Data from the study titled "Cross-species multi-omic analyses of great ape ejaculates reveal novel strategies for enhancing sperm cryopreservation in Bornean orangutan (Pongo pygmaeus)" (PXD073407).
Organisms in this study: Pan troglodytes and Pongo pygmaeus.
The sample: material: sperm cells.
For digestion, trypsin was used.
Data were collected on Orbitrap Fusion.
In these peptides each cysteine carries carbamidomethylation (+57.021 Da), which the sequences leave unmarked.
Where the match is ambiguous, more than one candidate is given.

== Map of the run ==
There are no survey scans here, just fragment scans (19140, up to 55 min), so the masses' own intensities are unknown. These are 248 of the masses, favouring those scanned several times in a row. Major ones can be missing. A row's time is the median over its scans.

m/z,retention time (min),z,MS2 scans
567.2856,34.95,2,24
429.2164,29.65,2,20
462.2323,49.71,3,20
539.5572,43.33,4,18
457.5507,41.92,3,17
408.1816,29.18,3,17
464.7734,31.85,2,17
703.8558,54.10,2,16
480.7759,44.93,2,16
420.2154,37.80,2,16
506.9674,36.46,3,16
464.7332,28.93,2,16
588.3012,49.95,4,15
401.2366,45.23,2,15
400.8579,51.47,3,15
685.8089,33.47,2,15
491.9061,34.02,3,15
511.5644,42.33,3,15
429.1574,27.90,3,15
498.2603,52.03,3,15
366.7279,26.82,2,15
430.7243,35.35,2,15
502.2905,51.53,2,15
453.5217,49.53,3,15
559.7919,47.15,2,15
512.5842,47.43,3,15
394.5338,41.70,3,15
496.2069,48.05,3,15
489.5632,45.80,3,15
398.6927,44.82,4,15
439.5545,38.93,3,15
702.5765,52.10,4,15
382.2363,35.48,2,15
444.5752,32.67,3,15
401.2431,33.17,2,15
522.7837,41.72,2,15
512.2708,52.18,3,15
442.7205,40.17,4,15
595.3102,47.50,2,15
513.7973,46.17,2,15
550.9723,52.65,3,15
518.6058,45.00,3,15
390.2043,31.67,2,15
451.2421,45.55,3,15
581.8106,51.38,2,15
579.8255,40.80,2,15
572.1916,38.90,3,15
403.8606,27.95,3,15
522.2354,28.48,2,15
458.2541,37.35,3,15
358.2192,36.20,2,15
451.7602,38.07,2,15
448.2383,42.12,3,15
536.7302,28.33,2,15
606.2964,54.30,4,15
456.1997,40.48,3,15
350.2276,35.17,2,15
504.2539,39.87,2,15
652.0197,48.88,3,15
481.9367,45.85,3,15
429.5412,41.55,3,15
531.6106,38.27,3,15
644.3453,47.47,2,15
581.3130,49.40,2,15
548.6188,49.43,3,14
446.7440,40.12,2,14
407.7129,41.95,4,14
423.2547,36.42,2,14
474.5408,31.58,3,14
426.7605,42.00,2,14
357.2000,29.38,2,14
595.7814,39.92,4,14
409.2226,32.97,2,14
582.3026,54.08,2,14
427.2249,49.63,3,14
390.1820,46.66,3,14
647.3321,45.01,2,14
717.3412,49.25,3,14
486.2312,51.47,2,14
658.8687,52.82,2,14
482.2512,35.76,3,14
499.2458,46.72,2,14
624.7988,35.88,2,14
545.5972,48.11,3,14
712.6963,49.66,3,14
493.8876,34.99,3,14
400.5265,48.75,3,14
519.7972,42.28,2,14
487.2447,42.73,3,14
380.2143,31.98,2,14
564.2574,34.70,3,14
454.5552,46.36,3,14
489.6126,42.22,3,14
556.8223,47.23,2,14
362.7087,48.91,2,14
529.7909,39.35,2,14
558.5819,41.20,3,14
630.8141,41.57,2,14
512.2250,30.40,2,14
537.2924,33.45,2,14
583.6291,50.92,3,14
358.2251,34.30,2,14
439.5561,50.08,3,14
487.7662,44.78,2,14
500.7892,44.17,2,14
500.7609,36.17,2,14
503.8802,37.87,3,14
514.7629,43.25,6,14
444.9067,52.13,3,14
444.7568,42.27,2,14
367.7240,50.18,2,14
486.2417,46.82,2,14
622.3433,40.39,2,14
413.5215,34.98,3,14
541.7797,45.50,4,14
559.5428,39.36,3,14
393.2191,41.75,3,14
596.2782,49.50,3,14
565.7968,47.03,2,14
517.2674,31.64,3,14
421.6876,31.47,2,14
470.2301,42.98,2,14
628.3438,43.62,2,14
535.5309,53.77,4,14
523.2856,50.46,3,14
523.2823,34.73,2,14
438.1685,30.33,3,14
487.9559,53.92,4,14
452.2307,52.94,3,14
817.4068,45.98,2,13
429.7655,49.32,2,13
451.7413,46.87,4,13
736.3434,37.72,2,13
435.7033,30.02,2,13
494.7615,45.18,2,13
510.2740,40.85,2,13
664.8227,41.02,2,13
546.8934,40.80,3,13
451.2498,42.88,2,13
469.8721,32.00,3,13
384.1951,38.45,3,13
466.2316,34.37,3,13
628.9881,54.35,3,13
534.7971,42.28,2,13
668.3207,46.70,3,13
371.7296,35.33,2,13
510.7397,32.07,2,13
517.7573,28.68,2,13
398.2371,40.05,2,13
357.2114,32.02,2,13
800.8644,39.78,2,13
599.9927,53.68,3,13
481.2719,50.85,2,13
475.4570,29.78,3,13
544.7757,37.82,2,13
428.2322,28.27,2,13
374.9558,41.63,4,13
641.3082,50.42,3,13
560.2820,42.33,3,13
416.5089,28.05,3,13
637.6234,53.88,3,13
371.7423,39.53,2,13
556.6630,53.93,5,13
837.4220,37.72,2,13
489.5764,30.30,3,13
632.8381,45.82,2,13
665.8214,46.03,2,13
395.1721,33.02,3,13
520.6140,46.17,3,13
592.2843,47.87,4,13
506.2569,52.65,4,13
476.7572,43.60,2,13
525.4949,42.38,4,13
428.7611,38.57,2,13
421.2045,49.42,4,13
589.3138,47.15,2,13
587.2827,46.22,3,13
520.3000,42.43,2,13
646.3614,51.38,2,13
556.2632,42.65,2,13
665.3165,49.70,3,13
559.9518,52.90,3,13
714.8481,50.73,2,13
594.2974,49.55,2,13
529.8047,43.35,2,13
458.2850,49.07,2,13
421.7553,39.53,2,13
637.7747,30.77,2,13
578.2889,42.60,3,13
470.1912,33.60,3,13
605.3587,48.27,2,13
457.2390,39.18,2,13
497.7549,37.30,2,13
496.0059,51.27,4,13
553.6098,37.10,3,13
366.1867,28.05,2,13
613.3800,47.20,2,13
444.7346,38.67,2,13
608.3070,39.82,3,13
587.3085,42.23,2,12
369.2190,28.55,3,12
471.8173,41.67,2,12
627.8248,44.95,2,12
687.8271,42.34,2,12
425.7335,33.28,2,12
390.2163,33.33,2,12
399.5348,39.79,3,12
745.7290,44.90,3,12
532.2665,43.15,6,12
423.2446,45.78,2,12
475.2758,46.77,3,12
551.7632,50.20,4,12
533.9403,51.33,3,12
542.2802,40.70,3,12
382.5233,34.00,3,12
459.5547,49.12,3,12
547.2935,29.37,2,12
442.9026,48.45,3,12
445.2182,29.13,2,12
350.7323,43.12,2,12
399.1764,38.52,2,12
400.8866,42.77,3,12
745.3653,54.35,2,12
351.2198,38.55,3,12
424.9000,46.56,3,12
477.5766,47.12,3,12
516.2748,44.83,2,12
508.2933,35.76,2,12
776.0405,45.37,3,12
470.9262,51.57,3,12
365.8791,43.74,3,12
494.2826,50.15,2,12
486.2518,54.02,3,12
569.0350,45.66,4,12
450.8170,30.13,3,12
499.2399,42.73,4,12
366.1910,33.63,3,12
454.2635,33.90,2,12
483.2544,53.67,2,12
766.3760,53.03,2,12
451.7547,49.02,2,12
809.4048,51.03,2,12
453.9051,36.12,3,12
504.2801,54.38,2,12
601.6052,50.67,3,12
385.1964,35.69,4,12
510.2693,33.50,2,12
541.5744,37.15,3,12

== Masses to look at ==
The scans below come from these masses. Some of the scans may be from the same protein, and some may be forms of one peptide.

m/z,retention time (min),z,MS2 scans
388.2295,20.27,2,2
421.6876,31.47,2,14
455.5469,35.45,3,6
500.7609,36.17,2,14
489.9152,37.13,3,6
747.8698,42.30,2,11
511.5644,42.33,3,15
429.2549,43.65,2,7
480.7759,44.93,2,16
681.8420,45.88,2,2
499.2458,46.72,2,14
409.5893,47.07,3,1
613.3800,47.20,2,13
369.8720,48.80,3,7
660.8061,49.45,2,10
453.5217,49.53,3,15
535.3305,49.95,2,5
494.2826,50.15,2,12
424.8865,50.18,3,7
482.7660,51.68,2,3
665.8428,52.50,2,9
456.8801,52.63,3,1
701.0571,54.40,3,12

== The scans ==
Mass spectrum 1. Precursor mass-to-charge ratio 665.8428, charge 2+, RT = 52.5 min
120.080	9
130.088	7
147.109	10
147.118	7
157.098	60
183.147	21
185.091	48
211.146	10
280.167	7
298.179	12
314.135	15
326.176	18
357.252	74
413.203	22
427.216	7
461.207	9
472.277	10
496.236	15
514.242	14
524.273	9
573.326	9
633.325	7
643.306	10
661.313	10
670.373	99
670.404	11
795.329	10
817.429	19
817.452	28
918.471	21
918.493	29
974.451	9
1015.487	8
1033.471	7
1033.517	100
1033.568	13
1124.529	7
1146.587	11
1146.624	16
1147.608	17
Peak assignments: y3+ = 357.252, y4+ = 472.277, y5+ = 573.326, y6+ = 670.373, y7+ = 817.452, y8+ = 918.493, y9+ = 1033.517, y10+ = 1146.587, b2+ = 185.091, b3+ = 298.179, b4+ = 413.203, b5+ = 514.242, b6+ = 661.313, b9+ = 974.451, y1-NH3+ = 130.088, b3-H2O+ = 280.167, b5-H2O+ = 496.236, b6-H2O+ = 643.306, a2+ = 157.098, a6+ = 633.325, int PTD = 314.135, int PIDT = 427.216, int PTDPI = 524.273, immonium F = 120.080
ID: SPIDTFPTDPIK (confidence 0.99)

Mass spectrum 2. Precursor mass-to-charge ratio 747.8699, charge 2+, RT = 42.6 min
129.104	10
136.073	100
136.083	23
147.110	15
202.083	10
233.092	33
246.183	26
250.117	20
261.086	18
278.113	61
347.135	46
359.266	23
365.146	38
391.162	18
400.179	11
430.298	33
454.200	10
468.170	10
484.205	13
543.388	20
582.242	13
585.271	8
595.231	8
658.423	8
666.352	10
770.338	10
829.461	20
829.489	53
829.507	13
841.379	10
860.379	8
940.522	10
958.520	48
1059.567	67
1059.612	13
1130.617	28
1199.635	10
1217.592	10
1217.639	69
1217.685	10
Peak assignments: y1+ = 147.110, y2+ = 246.183, y3+ = 359.266, y4+ = 430.298, y5+ = 543.388, y6+ = 658.423, y8+ = 829.489, y9+ = 958.520, y10+ = 1059.567, y11+ = 1130.617, y12+ = 1217.639, y13++ = 666.352, b2+ = 278.113, b3+ = 365.146, y1-H2O+ = 129.104, y9-H2O+ = 940.522, y12-H2O+ = 1199.635, b2-NH3+ = 261.086, b3-H2O+ = 347.135, a2+ = 250.117, int NS = 202.083, immonium Y = 136.073
ID: YNSATEGNDIALVK (confidence 0.99)

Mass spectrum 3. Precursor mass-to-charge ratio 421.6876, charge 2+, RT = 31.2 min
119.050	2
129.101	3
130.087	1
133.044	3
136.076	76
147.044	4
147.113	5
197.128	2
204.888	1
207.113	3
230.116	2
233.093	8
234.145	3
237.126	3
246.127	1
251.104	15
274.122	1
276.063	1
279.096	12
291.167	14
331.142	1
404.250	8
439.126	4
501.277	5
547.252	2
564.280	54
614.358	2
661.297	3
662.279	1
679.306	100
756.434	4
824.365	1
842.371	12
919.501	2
Peak assignments: y1+ = 147.113, y2+ = 234.145, y3+ = 291.167, y4+ = 404.250, y5+ = 564.280, y6+ = 679.306, b2+ = 279.096, b3+ = 439.126, y1-H2O+ = 129.101, y1-NH3+ = 130.087, y5-NH3+ = 547.252, y6-H2O+ = 661.297, y6-NH3+ = 662.279, a2+ = 251.104, precursor+ = 842.371, int CL-CO = 246.127, int CL = 274.122, int DC = 276.063, int CLG = 331.142, immonium C(cam) = 133.044, immonium Y = 136.076
ID: YDCLGSK (confidence 0.99)

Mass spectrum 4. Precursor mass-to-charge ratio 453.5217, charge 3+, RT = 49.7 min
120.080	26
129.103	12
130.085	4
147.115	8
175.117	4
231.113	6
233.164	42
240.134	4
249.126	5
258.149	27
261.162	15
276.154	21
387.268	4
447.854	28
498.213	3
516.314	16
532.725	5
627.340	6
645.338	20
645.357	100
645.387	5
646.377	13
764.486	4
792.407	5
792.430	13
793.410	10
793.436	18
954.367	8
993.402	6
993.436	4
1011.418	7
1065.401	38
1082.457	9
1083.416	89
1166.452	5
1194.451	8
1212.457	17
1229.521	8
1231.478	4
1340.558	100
Peak assignments: y1+ = 147.115, y2+ = 276.154, y8++ = 498.213, y9+ = 1082.457, y10+ = 1229.521, b9+ = 1083.416, b10+ = 1212.457, y1-H2O+ = 129.103, y1-NH3+ = 130.085, y2-H2O+ = 258.149, y9-H2O++ = 532.725, b9-H2O+ = 1065.401, b10-H2O+ = 1194.451, a2+ = 249.126, precursor-NH3+++ = 447.854, immonium F = 120.080
ID: EFSLPPCVDEK + a calcium ion in place of two protons (+37.947 Da) (site open) (confidence 0.90)

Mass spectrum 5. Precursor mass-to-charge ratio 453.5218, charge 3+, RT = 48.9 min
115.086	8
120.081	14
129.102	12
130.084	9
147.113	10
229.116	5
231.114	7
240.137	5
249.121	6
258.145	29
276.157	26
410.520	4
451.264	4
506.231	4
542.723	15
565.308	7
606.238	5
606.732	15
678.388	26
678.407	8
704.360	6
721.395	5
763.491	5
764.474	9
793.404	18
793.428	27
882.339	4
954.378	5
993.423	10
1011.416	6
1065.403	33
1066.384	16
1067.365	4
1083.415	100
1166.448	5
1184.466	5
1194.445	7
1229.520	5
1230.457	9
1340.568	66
Peak assignments: y1+ = 147.113, y2+ = 276.157, y7+ = 882.339, y10+ = 1229.520, b9+ = 1083.415, y1-H2O+ = 129.102, y1-NH3+ = 130.084, y2-H2O+ = 258.145, b9-H2O+ = 1065.403, b10-H2O+ = 1194.445, a2+ = 249.121, immonium F = 120.081
ID: EFSLPPCVDEK plus a potassium ion in place of a proton (+37.956 Da), site not determined (confidence 0.30)

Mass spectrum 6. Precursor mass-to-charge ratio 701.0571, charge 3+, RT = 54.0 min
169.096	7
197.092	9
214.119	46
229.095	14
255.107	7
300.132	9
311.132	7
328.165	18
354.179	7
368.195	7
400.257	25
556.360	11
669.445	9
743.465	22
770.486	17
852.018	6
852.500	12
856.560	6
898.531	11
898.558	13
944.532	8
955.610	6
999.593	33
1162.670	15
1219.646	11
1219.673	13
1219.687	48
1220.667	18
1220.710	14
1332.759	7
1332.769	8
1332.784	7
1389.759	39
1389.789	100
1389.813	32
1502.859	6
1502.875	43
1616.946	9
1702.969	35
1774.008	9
Peak assignments: y4+ = 400.257, y5+ = 556.360, y6+ = 669.445, y7+ = 770.486, y8+ = 898.558, y9+ = 999.593, y10+ = 1162.670, y11+ = 1219.673, y12+ = 1332.759, y13+ = 1389.789, y14+ = 1502.875, y16+ = 1702.969, y17+ = 1774.008, y18++ = 944.532, b2+ = 214.119, b3+ = 328.165, b2-NH3+ = 197.092, b3-NH3+ = 311.132, int NN = 229.095, int NNA = 300.132, y11+ M+1 = 1220.667
ID: VNNASLIGLGYTQTLRPGVK (confidence 0.99)

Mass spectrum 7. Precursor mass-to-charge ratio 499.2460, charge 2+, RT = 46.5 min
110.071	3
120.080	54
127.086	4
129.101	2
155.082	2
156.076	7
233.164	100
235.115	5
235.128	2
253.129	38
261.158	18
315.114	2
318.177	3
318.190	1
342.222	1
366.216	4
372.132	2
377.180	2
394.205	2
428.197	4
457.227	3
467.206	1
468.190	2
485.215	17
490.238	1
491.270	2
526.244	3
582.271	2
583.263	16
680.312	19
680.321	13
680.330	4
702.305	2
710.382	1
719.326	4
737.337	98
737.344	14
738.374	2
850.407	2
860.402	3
Peak assignments: y1+ = 156.076, y2+ = 253.129, y3+ = 366.216, y4+ = 526.244, y5+ = 583.263, y6+ = 680.321, y7+ = 737.337, y8+ = 850.407, b2+ = 261.158, b3+ = 318.177, a2+ = 233.164, precursor-H2O++ = 490.238, int GP-CO = 127.086, int GP = 155.082, int GPGC = 372.132, int PGCL = 428.197, immonium H = 110.071, immonium F = 120.080
ID: FIGPGCLPH (confidence 0.99)

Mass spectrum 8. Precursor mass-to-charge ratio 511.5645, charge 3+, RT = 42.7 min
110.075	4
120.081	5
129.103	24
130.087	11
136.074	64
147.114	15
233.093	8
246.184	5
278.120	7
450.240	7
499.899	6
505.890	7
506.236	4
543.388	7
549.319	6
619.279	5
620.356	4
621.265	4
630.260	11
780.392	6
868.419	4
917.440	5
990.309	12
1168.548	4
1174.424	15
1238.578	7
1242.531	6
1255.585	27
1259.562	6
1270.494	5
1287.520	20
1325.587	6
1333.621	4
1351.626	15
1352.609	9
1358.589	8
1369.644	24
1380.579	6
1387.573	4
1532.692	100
Relative to scan 2, this peptide measures about 37.95 Da heavier. Recurring here: that scan's y1+, y2+ and y5+. Shifted by that mass: that scan's y11+ to 1168.548, y12+ to 1255.585.
Peak assignments: y1+ = 147.114, y2+ = 246.184, y5+ = 543.388, y11+ = 1168.548, y12+ = 1255.585, y13+ = 1369.644, b9+ = 990.309, b11+ = 1174.424, b12+ = 1287.520, y1-H2O+ = 129.103, y1-NH3+ = 130.087, y12-NH3+ = 1238.578, y12-H2O++ = 619.279, y13-H2O+ = 1351.626, y13-NH3+ = 1352.609, b12-NH3+ = 1270.494, precursor-NH3+++ = 505.890, precursor+ = 1532.692, immonium Y = 136.074
ID: YNSATEGNDIALVK, carrying a calcium ion in place of two protons (+37.947 Da) at an undetermined site (confidence 0.90)

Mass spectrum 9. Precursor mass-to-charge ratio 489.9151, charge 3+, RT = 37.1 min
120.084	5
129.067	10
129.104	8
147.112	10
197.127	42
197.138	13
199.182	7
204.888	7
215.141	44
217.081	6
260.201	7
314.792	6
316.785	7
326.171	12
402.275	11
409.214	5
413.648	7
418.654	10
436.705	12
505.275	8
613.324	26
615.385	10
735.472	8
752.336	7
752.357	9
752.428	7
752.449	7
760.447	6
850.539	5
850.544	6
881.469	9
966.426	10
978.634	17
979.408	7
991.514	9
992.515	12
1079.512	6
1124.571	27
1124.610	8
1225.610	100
Peak assignments: y1+ = 147.112, y2+ = 260.201, y4+ = 402.275, y6+ = 615.385, y7+ = 752.449, y8+ = 881.469, y9++ = 505.275, y10+ = 1124.571, y11+ = 1225.610, y11++ = 613.324, y11+++ = 409.214, y1-H2O+ = 129.104, y9-H2O+ = 991.514, y9-NH3+ = 992.515, b3-H2O+ = 326.171, a2+ = 215.141, int TD = 217.081
ID: EITDQEHNVAALK (confidence 0.99)

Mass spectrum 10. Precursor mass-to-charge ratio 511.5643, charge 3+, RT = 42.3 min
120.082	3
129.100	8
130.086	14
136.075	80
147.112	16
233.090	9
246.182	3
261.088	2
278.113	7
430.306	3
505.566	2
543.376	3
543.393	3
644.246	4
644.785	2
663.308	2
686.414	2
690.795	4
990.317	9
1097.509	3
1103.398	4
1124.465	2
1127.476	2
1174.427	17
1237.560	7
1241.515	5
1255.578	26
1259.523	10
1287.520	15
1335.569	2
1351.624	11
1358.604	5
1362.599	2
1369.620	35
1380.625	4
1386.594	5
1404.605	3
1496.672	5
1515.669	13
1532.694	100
The same precursor as scan 8 and at about the same time. Recurring here: that scan's b9+, b11+, b12+, y1+, y2+, y5+, y12+ and y13+.
Peak assignments: y1+ = 147.112, y2+ = 246.182, y4+ = 430.306, y5+ = 543.393, y10+ = 1097.509, y12+ = 1255.578, y13+ = 1369.620, b2+ = 278.113, b9+ = 990.317, b10+ = 1103.398, b11+ = 1174.427, b12+ = 1287.520, b13+ = 1386.594, y1-NH3+ = 130.086, y12-H2O+ = 1237.560, y13-H2O+ = 1351.624, b2-NH3+ = 261.088, a12+ = 1259.523, precursor-H2O+++ = 505.566, precursor+ = 1532.694, immonium Y = 136.075
ID: YNSATEGNDIALVK and a calcium ion in place of two protons (+37.947 Da), position not fixed by the fragments (confidence 0.90)

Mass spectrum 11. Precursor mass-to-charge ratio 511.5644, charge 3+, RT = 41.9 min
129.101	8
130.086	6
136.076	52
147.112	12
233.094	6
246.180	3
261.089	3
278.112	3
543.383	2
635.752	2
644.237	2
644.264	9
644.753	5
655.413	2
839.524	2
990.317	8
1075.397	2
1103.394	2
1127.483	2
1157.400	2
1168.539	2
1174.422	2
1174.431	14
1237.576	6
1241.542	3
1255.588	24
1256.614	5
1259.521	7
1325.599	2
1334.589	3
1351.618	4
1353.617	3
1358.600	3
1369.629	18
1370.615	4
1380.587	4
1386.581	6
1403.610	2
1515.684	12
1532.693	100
The same precursor as scan 8. A modification may sit on another residue here, which would move the fragments between the two sites. Shared peaks include that scan's b9+, b11+, y1+, y2+, y5+, y11+, y12+ and y13+.
Peak assignments: y1+ = 147.112, y2+ = 246.180, y5+ = 543.383, y11+ = 1168.539, y12+ = 1255.588, y13+ = 1369.629, b2+ = 278.112, b9+ = 990.317, b10+ = 1103.394, b11+ = 1174.431, b13+ = 1386.581, y1-H2O+ = 129.101, y1-NH3+ = 130.086, y12-H2O+ = 1237.576, y13-H2O+ = 1351.618, b2-NH3+ = 261.089, b11-NH3+ = 1157.400, a10+ = 1075.397, precursor+ = 1532.693, immonium Y = 136.076
ID: YNSATEGNDIALVK with a calcium ion in place of two protons (+37.947 Da); the site is not settled (confidence 0.90)

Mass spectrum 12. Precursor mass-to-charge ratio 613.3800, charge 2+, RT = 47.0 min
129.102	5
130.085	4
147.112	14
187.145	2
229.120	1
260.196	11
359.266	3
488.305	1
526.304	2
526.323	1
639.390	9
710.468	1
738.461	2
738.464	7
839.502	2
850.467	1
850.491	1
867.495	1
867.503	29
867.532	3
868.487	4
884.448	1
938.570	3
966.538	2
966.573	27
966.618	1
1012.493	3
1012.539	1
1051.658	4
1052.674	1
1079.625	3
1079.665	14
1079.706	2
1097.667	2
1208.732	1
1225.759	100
Peak assignments: y1+ = 147.112, y2+ = 260.196, y3+ = 359.266, y4+ = 488.305, b4+ = 526.304, b5+ = 639.390, b6+ = 738.461, b7+ = 867.503, b8+ = 966.573, b9+ = 1079.665, y1-H2O+ = 129.102, y1-NH3+ = 130.085, y8-H2O+ = 938.570, y9-H2O+ = 1051.658, y9-H2O++ = 526.323, b7-NH3+ = 850.467, a6+ = 710.468, a7+ = 839.502, precursor+ = 1225.759
ID: RLQQLVEVLK (confidence 0.99)

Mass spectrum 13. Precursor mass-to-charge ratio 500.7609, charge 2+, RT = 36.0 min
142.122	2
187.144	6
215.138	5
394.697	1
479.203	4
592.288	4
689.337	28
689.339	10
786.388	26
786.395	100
Peak assignments: y4+ = 479.203, y5+ = 592.288, y6+ = 689.339, y7+ = 786.395, b2+ = 215.138, a2+ = 187.144
ID: ITPPISCGR (confidence 0.99)

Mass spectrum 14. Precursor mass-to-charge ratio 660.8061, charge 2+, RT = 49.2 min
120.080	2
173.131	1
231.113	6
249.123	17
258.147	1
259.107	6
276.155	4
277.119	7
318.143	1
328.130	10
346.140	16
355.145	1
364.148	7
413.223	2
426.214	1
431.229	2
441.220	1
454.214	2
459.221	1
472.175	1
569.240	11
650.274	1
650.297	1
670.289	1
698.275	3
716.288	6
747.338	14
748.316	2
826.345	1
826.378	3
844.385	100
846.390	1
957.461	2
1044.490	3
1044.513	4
Peak assignments: y2+ = 276.155, y5+ = 650.274, y6+ = 747.338, y7+ = 844.385, y8+ = 957.461, y9+ = 1044.513, b2+ = 277.119, b3+ = 364.148, y2-H2O+ = 258.147, y7-H2O+ = 826.378, b2-H2O+ = 259.107, b3-H2O+ = 346.140, b4-H2O+ = 459.221, a2+ = 249.123, int PPC = 355.145, int PPCV = 454.214, int PPCVD = 569.240, immonium F = 120.080
ID: EFSLPPCVDEK (confidence 0.99)

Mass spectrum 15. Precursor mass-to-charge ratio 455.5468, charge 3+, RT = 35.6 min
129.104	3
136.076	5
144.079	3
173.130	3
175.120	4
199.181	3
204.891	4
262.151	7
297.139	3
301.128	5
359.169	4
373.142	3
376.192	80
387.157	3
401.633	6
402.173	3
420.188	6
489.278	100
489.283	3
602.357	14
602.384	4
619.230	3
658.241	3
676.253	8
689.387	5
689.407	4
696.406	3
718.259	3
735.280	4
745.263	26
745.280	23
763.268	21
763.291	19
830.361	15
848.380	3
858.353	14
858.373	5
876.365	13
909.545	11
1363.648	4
Peak assignments: y1+ = 175.120, y2+ = 262.151, y3+ = 376.192, y4+ = 489.278, y5+ = 602.357, y6+ = 689.387, b2+ = 301.128, b3+ = 402.173, b5+ = 619.230, b6+ = 676.253, b7+ = 763.291, b8+ = 876.365, y3-NH3+ = 359.169, b6-H2O+ = 658.241, b7-H2O+ = 745.280, b7-H2O++ = 373.142, b8-H2O+ = 858.353, immonium Y = 136.076
ID: YHTCGGSLLNSR (confidence 0.99)

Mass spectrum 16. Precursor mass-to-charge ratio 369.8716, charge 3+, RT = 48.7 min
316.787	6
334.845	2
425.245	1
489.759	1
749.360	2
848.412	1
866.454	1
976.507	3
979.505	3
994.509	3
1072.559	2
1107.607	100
Peak assignments: y7+ = 866.454, y8+ = 994.509, b6+ = 749.360, b7+ = 848.412, y8-H2O+ = 976.507, precursor+ = 1107.607
ID: LQQLVEVLK with a calcium ion in place of two protons (+37.947 Da) (unlocalised) (confidence 0.40)

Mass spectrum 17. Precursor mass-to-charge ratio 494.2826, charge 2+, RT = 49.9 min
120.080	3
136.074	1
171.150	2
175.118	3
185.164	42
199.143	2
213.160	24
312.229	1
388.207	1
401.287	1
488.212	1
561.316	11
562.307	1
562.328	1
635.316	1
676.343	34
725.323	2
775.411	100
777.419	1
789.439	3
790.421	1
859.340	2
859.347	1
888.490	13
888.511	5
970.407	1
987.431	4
Peak assignments: y1+ = 175.118, y3+ = 401.287, y4+ = 561.316, y5+ = 676.343, y6+ = 775.411, y6++ = 388.207, y7+ = 888.490, b2+ = 213.160, b3+ = 312.229, a2+ = 185.164, int LVDC = 488.212
ID: VLVDCILR (confidence 0.99)

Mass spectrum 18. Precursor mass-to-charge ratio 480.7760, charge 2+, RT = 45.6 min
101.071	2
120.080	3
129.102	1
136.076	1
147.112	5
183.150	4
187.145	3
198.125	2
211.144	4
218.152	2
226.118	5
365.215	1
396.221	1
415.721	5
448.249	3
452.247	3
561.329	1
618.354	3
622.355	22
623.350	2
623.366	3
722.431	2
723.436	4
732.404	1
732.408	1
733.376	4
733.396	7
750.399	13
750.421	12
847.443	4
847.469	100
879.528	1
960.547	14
Peak assignments: y1+ = 147.112, y2+ = 218.152, y3+ = 365.215, y4+ = 452.247, y6+ = 622.355, y7+ = 750.421, y8+ = 847.469, b2+ = 211.144, b4+ = 396.221, y1-H2O+ = 129.102, y7-H2O+ = 732.404, y7-NH3+ = 733.396, y8-NH3++ = 415.721, a2+ = 183.150, precursor+ = 960.547, int PQ-CO = 198.125, int PQ = 226.118, immonium Q = 101.071, immonium F = 120.080
ID: LPQGLSFAK (confidence 0.99)

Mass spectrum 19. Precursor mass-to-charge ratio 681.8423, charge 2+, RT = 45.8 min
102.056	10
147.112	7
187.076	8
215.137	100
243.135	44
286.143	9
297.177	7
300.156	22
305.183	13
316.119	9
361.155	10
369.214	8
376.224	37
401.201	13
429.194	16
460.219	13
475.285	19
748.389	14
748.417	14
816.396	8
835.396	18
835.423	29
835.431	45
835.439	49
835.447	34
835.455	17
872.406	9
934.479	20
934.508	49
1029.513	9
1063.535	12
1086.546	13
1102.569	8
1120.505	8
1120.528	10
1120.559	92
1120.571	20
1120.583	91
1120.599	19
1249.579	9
Peak assignments: y1+ = 147.112, y3+ = 305.183, y4+ = 376.224, y5+ = 475.285, y7+ = 748.389, y8+ = 835.431, y9+ = 934.508, y10+ = 1063.535, y11+ = 1120.571, b2+ = 243.135, b3+ = 300.156, b4+ = 429.194, y11-H2O+ = 1102.569, a2+ = 215.137, a4+ = 401.201, int SCL = 361.155, int VSCL = 460.219, immonium E = 102.056
ID: LEGEVSCLVAGTK (confidence 0.99)

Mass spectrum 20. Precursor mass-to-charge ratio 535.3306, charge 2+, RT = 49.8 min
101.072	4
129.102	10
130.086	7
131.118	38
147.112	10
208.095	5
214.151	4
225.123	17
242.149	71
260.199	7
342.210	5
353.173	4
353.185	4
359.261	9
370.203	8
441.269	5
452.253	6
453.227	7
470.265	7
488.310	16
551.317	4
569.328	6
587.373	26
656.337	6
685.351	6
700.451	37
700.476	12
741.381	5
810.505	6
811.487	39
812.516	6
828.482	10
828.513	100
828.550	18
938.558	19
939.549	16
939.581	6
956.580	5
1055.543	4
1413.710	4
Against scan 12, the neutral mass is about 156.10 Da lighter. The peaks in common include scan 12's y1+, y2+, y3+ and y4+. Moved by the same mass: that scan's b4+ to 370.203 (b3+ here).
Peak assignments: y1+ = 147.112, y2+ = 260.199, y3+ = 359.261, y4+ = 488.310, y5+ = 587.373, y6+ = 700.451, y7+ = 828.513, y8+ = 956.580, b2+ = 242.149, b3+ = 370.203, y1-H2O+ = 129.102, y1-NH3+ = 130.086, y7-H2O+ = 810.505, y7-NH3+ = 811.487, y8-H2O+ = 938.558, y8-NH3+ = 939.549, b2-NH3+ = 225.123, b3-NH3+ = 353.185, a2+ = 214.151, a3+ = 342.210, int LVEV = 441.269, immonium Q = 101.072
ID: LQQLVEVLK (confidence 0.99)

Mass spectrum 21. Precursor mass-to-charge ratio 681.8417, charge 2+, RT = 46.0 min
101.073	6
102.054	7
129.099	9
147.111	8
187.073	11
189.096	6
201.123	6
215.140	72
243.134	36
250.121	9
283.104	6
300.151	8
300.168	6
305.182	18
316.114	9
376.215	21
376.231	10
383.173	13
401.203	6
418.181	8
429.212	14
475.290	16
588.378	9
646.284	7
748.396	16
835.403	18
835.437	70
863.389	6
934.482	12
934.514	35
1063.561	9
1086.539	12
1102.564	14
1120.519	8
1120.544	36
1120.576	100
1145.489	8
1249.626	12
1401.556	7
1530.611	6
The same precursor as scan 19 and at about the same time. The peaks in common include that scan's y1+, y3+, y4+, y5+, y7+, y8+, y9+ and y11+.
Peak assignments: y1+ = 147.111, y3+ = 305.182, y4+ = 376.215, y5+ = 475.290, y6+ = 588.378, y7+ = 748.396, y8+ = 835.437, y9+ = 934.514, y10+ = 1063.561, y11+ = 1120.576, y12+ = 1249.626, b2+ = 243.134, b3+ = 300.151, y11-H2O+ = 1102.564, a2+ = 215.140, int EG = 187.073, int EGE = 316.114, immonium E = 102.054
ID: LEGEVSCLVAGTK (confidence 0.99)

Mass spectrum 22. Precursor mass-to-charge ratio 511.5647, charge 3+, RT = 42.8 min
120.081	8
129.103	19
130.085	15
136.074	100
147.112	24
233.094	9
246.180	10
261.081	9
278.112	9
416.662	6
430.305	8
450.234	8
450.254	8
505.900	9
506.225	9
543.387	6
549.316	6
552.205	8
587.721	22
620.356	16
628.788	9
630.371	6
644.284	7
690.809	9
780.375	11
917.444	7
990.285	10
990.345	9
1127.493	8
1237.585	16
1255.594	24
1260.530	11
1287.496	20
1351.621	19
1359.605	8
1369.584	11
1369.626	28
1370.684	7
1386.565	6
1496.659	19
Peak assignments: y1+ = 147.112, y2+ = 246.180, y4+ = 430.305, y5+ = 543.387, y12+ = 1255.594, y13+ = 1369.626, b2+ = 278.112, b12+ = 1287.496, b13+ = 1386.565, y1-H2O+ = 129.103, y1-NH3+ = 130.085, y12-H2O+ = 1237.585, y13-H2O+ = 1351.621, b13-NH3+ = 1369.584, precursor-NH3+++ = 505.900, immonium Y = 136.074
ID: YNSATEGNDIALVK, carrying a calcium ion in place of two protons (+37.947 Da) at an undetermined site (confidence 0.40)

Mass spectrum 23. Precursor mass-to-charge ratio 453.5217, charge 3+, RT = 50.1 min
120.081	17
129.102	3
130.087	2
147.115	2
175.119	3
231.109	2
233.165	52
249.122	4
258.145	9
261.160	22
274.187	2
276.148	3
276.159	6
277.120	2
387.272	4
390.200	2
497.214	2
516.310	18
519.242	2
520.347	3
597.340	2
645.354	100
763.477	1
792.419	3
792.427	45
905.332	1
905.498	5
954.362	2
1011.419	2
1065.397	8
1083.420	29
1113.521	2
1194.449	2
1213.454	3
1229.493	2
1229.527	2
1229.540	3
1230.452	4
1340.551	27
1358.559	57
Peak assignments: y1+ = 147.115, y2+ = 276.159, y10+ = 1229.527, b2+ = 277.120, b9+ = 1083.420, y1-H2O+ = 129.102, y1-NH3+ = 130.087, y2-H2O+ = 258.145, b10-H2O+ = 1194.449, a2+ = 249.122, immonium F = 120.081
ID: EFSLPPCVDEK plus a calcium ion in place of two protons (+37.947 Da), site not determined (confidence 0.35)

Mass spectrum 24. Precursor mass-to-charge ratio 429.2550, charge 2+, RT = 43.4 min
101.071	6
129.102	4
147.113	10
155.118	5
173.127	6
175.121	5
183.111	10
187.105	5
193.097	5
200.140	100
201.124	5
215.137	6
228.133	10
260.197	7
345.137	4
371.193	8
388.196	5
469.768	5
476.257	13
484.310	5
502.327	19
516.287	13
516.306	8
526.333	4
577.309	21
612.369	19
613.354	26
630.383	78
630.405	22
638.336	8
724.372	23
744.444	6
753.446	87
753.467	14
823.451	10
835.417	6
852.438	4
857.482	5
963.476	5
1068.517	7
Peak assignments: y1+ = 147.113, y2+ = 260.197, y4+ = 502.327, y5+ = 630.383, b2+ = 228.133, y1-H2O+ = 129.102, y4-H2O+ = 484.310, y5-H2O+ = 612.369, y5-NH3+ = 613.354, a2+ = 200.140, int IQE = 371.193, immonium Q = 101.071
ID: NIQELLK (confidence 0.90)

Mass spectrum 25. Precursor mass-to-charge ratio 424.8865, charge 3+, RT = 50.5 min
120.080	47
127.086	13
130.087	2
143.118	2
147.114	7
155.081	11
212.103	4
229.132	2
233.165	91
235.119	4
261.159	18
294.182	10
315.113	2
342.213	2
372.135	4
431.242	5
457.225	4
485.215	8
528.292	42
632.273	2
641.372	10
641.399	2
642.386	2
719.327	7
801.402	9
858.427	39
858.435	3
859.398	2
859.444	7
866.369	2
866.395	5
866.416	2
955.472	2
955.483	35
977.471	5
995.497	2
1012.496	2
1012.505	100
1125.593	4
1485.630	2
Against scan 7, this peptide measures about 275.16 Da heavier. The peaks in common include that scan's b2+. Shifted by that mass: that scan's y1+ to 431.242 (y3+ here), y2+ to 528.292 (y4+ here), y3+ to 641.372 (y5+ here), y4+ to 801.402 (y6+ here), y5+ to 858.427 (y7+ here).
Peak assignments: y1+ = 147.114, y2+ = 294.182, y3+ = 431.242, y4+ = 528.292, y5+ = 641.372, y6+ = 801.402, y7+ = 858.427, y8+ = 955.483, y9+ = 1012.505, y10+ = 1125.593, b2+ = 261.159, y1-NH3+ = 130.087, a2+ = 233.165, int GP-CO = 127.086, int GP = 155.081, int GPG = 212.103, int PH = 235.119, int PGC = 315.113, int GPGC = 372.135, immonium F = 120.080
ID: FIGPGCLPHFK (confidence 0.99)

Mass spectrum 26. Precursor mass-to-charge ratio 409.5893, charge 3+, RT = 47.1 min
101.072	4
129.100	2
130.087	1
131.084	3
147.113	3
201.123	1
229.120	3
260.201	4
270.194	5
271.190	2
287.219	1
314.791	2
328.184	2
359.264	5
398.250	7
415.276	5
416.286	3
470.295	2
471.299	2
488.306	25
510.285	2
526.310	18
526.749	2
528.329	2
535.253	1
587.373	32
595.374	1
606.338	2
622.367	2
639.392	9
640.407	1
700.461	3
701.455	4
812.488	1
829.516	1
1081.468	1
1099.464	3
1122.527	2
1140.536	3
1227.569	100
Peak assignments: y1+ = 147.113, y2+ = 260.201, y3+ = 359.264, y4+ = 488.306, y5+ = 587.373, y6+ = 700.461, b2+ = 270.194, b3+ = 398.250, b4+ = 526.310, b5+ = 639.392, y1-H2O+ = 129.100, y1-NH3+ = 130.087, y4-H2O+ = 470.295, b5-NH3+ = 622.367, int VE-CO = 201.123, int VE = 229.120, int VEV = 328.184, immonium Q = 101.072
ID: RLQQLVEVLK via the M+1 peak (confidence 0.99)

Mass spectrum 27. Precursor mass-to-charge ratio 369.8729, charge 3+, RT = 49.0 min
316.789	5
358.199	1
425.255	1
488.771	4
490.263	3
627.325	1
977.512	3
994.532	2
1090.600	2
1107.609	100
Peak assignments: no assignments
ID: no peptide assigned

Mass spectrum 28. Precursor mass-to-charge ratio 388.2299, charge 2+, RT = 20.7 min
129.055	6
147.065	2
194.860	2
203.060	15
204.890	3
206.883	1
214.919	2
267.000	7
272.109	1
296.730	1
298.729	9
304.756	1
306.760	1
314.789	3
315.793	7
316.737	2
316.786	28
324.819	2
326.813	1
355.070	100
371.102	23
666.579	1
Peak assignments: no assignments
ID: no reliable match

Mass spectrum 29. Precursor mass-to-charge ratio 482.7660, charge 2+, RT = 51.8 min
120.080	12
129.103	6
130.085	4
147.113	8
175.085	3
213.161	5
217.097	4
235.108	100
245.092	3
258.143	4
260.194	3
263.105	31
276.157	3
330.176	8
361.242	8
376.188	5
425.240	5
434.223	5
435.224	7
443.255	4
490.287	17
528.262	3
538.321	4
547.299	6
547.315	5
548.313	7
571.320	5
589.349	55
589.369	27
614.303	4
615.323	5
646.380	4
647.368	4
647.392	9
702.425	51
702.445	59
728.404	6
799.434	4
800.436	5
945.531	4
Peak assignments: y1+ = 147.113, y2+ = 260.194, y3+ = 361.242, y4+ = 490.287, y5+ = 589.349, y6+ = 702.445, b2+ = 263.105, b3+ = 376.188, y1-H2O+ = 129.103, y1-NH3+ = 130.085, b2-H2O+ = 245.092, a2+ = 235.108, int LV = 213.161, immonium F = 120.080
ID: DFLVETIK (confidence 0.99)

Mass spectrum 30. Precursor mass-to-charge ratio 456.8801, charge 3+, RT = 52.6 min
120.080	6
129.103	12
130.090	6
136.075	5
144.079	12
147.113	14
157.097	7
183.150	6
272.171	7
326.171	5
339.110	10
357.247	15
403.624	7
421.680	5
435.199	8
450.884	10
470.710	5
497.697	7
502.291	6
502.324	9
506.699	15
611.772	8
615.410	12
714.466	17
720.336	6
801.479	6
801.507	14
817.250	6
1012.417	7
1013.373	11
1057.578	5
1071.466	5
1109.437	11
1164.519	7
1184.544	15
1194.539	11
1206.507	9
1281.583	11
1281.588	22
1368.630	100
Against scan 1, the neutral mass is about 37.95 Da heavier. Recurring here: scan 1's y3+. Moved by the same mass: that scan's y9+ to 1071.466, y10+ to 1184.544.
Peak assignments: y1+ = 147.113, y3+ = 357.247, y9+ = 1071.466, y10+ = 1184.544, y11+ = 1281.588, b10+ = 1109.437, y1-H2O+ = 129.103, a2+ = 157.097, precursor-H2O+++ = 450.884, precursor+ = 1368.630, int PID = 326.171, immonium F = 120.080
ID: SPIDTFPTDPIK plus a calcium ion in place of two protons (+37.947 Da), site not determined (confidence 0.90)

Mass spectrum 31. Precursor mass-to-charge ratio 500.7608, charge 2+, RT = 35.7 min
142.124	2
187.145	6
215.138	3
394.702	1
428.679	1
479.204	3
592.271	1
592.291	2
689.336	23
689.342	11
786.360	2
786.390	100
The same precursor as scan 13 and at about the same time. The peaks in common include that scan's b2+, y4+, y5+, y6+ and y7+.
Peak assignments: y4+ = 479.204, y5+ = 592.291, y6+ = 689.342, y7+ = 786.390, b2+ = 215.138, a2+ = 187.145
ID: ITPPISCGR (confidence 0.99)

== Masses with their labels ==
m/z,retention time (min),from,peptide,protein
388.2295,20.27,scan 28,no label,-
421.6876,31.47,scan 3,YDCLGSK,ODF1
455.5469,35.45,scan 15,YHTCGGSLLNSR,Acrosin (A0A2I3SY85)
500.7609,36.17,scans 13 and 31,ITPPISCGR,Acrosin (A0A2I3SY85)
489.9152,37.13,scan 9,EITDQEHNVAALK,TEKT4
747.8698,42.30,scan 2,YNSATEGNDIALVK,Acrosin (A0A2I3SY85)
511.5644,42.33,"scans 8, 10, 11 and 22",YNSATEGNDIALVK with a calcium ion in place of two protons (+37.947 Da); the site is not settled,Acrosin (A0A2I3SY85)
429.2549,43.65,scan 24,NIQELLK,TEKT4
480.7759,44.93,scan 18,LPQGLSFAK,Acrosin (A0A2I3SY85)
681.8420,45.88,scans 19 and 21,LEGEVSCLVAGTK,ETFA
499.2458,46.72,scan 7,FIGPGCLPH,Acrosin (A0A2I3SY85)
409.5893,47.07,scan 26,RLQQLVEVLK via the M+1 peak,Acrosin (A0A2I3SY85)
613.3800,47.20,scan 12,RLQQLVEVLK,Acrosin (A0A2I3SY85)
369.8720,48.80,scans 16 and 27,LQQLVEVLK with a calcium ion in place of two protons (+37.947 Da); the site is not settled (only a guess),"Acrosin (A0A2I3SY85), if the peptide is right"
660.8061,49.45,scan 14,EFSLPPCVDEK,ODF1
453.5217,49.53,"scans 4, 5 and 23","EFSLPPCVDEK plus a calcium ion in place of two protons (+37.947 Da), site not determined",ODF1
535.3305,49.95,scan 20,LQQLVEVLK,Acrosin (A0A2I3SY85)
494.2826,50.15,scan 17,VLVDCILR,TEKT4
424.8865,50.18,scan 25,FIGPGCLPHFK,Acrosin (A0A2I3SY85)
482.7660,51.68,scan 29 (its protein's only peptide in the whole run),DFLVETIK,SPAM1 (rests on one peptide)
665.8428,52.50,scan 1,SPIDTFPTDPIK,acid phosphatase (A0A2J8QIQ7)
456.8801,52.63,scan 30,SPIDTFPTDPIK with a calcium ion in place of two protons (+37.947 Da); the site is not settled,acid phosphatase (A0A2J8QIQ7)
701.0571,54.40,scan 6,VNNASLIGLGYTQTLRPGVK,VDAC3

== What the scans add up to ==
- Scans 2, 7, 8, 10, 11, 12, 13, 15, 18, 20, 25, 26 and 31: 8 peptides of Acrosin (A0A2I3SY85). These scans cover residues 70-81, 134-167 and 376-394 of its 419 residues. Scans 16 and 22 may belong here too.
- Scans 3, 4 and 14: 2 peptides of Outer dense fiber protein 1 (ODF1, G2HE25). These scans cover residues 158-164 and 174-184 of its 253 residues. Scans 5 and 23 may belong here too.
- Scans 9, 17 and 24: 3 peptides of Tektin (TEKT4, A0A2I3RV37). These scans cover residues 173-179, 268-275 and 316-328 of its 435 residues.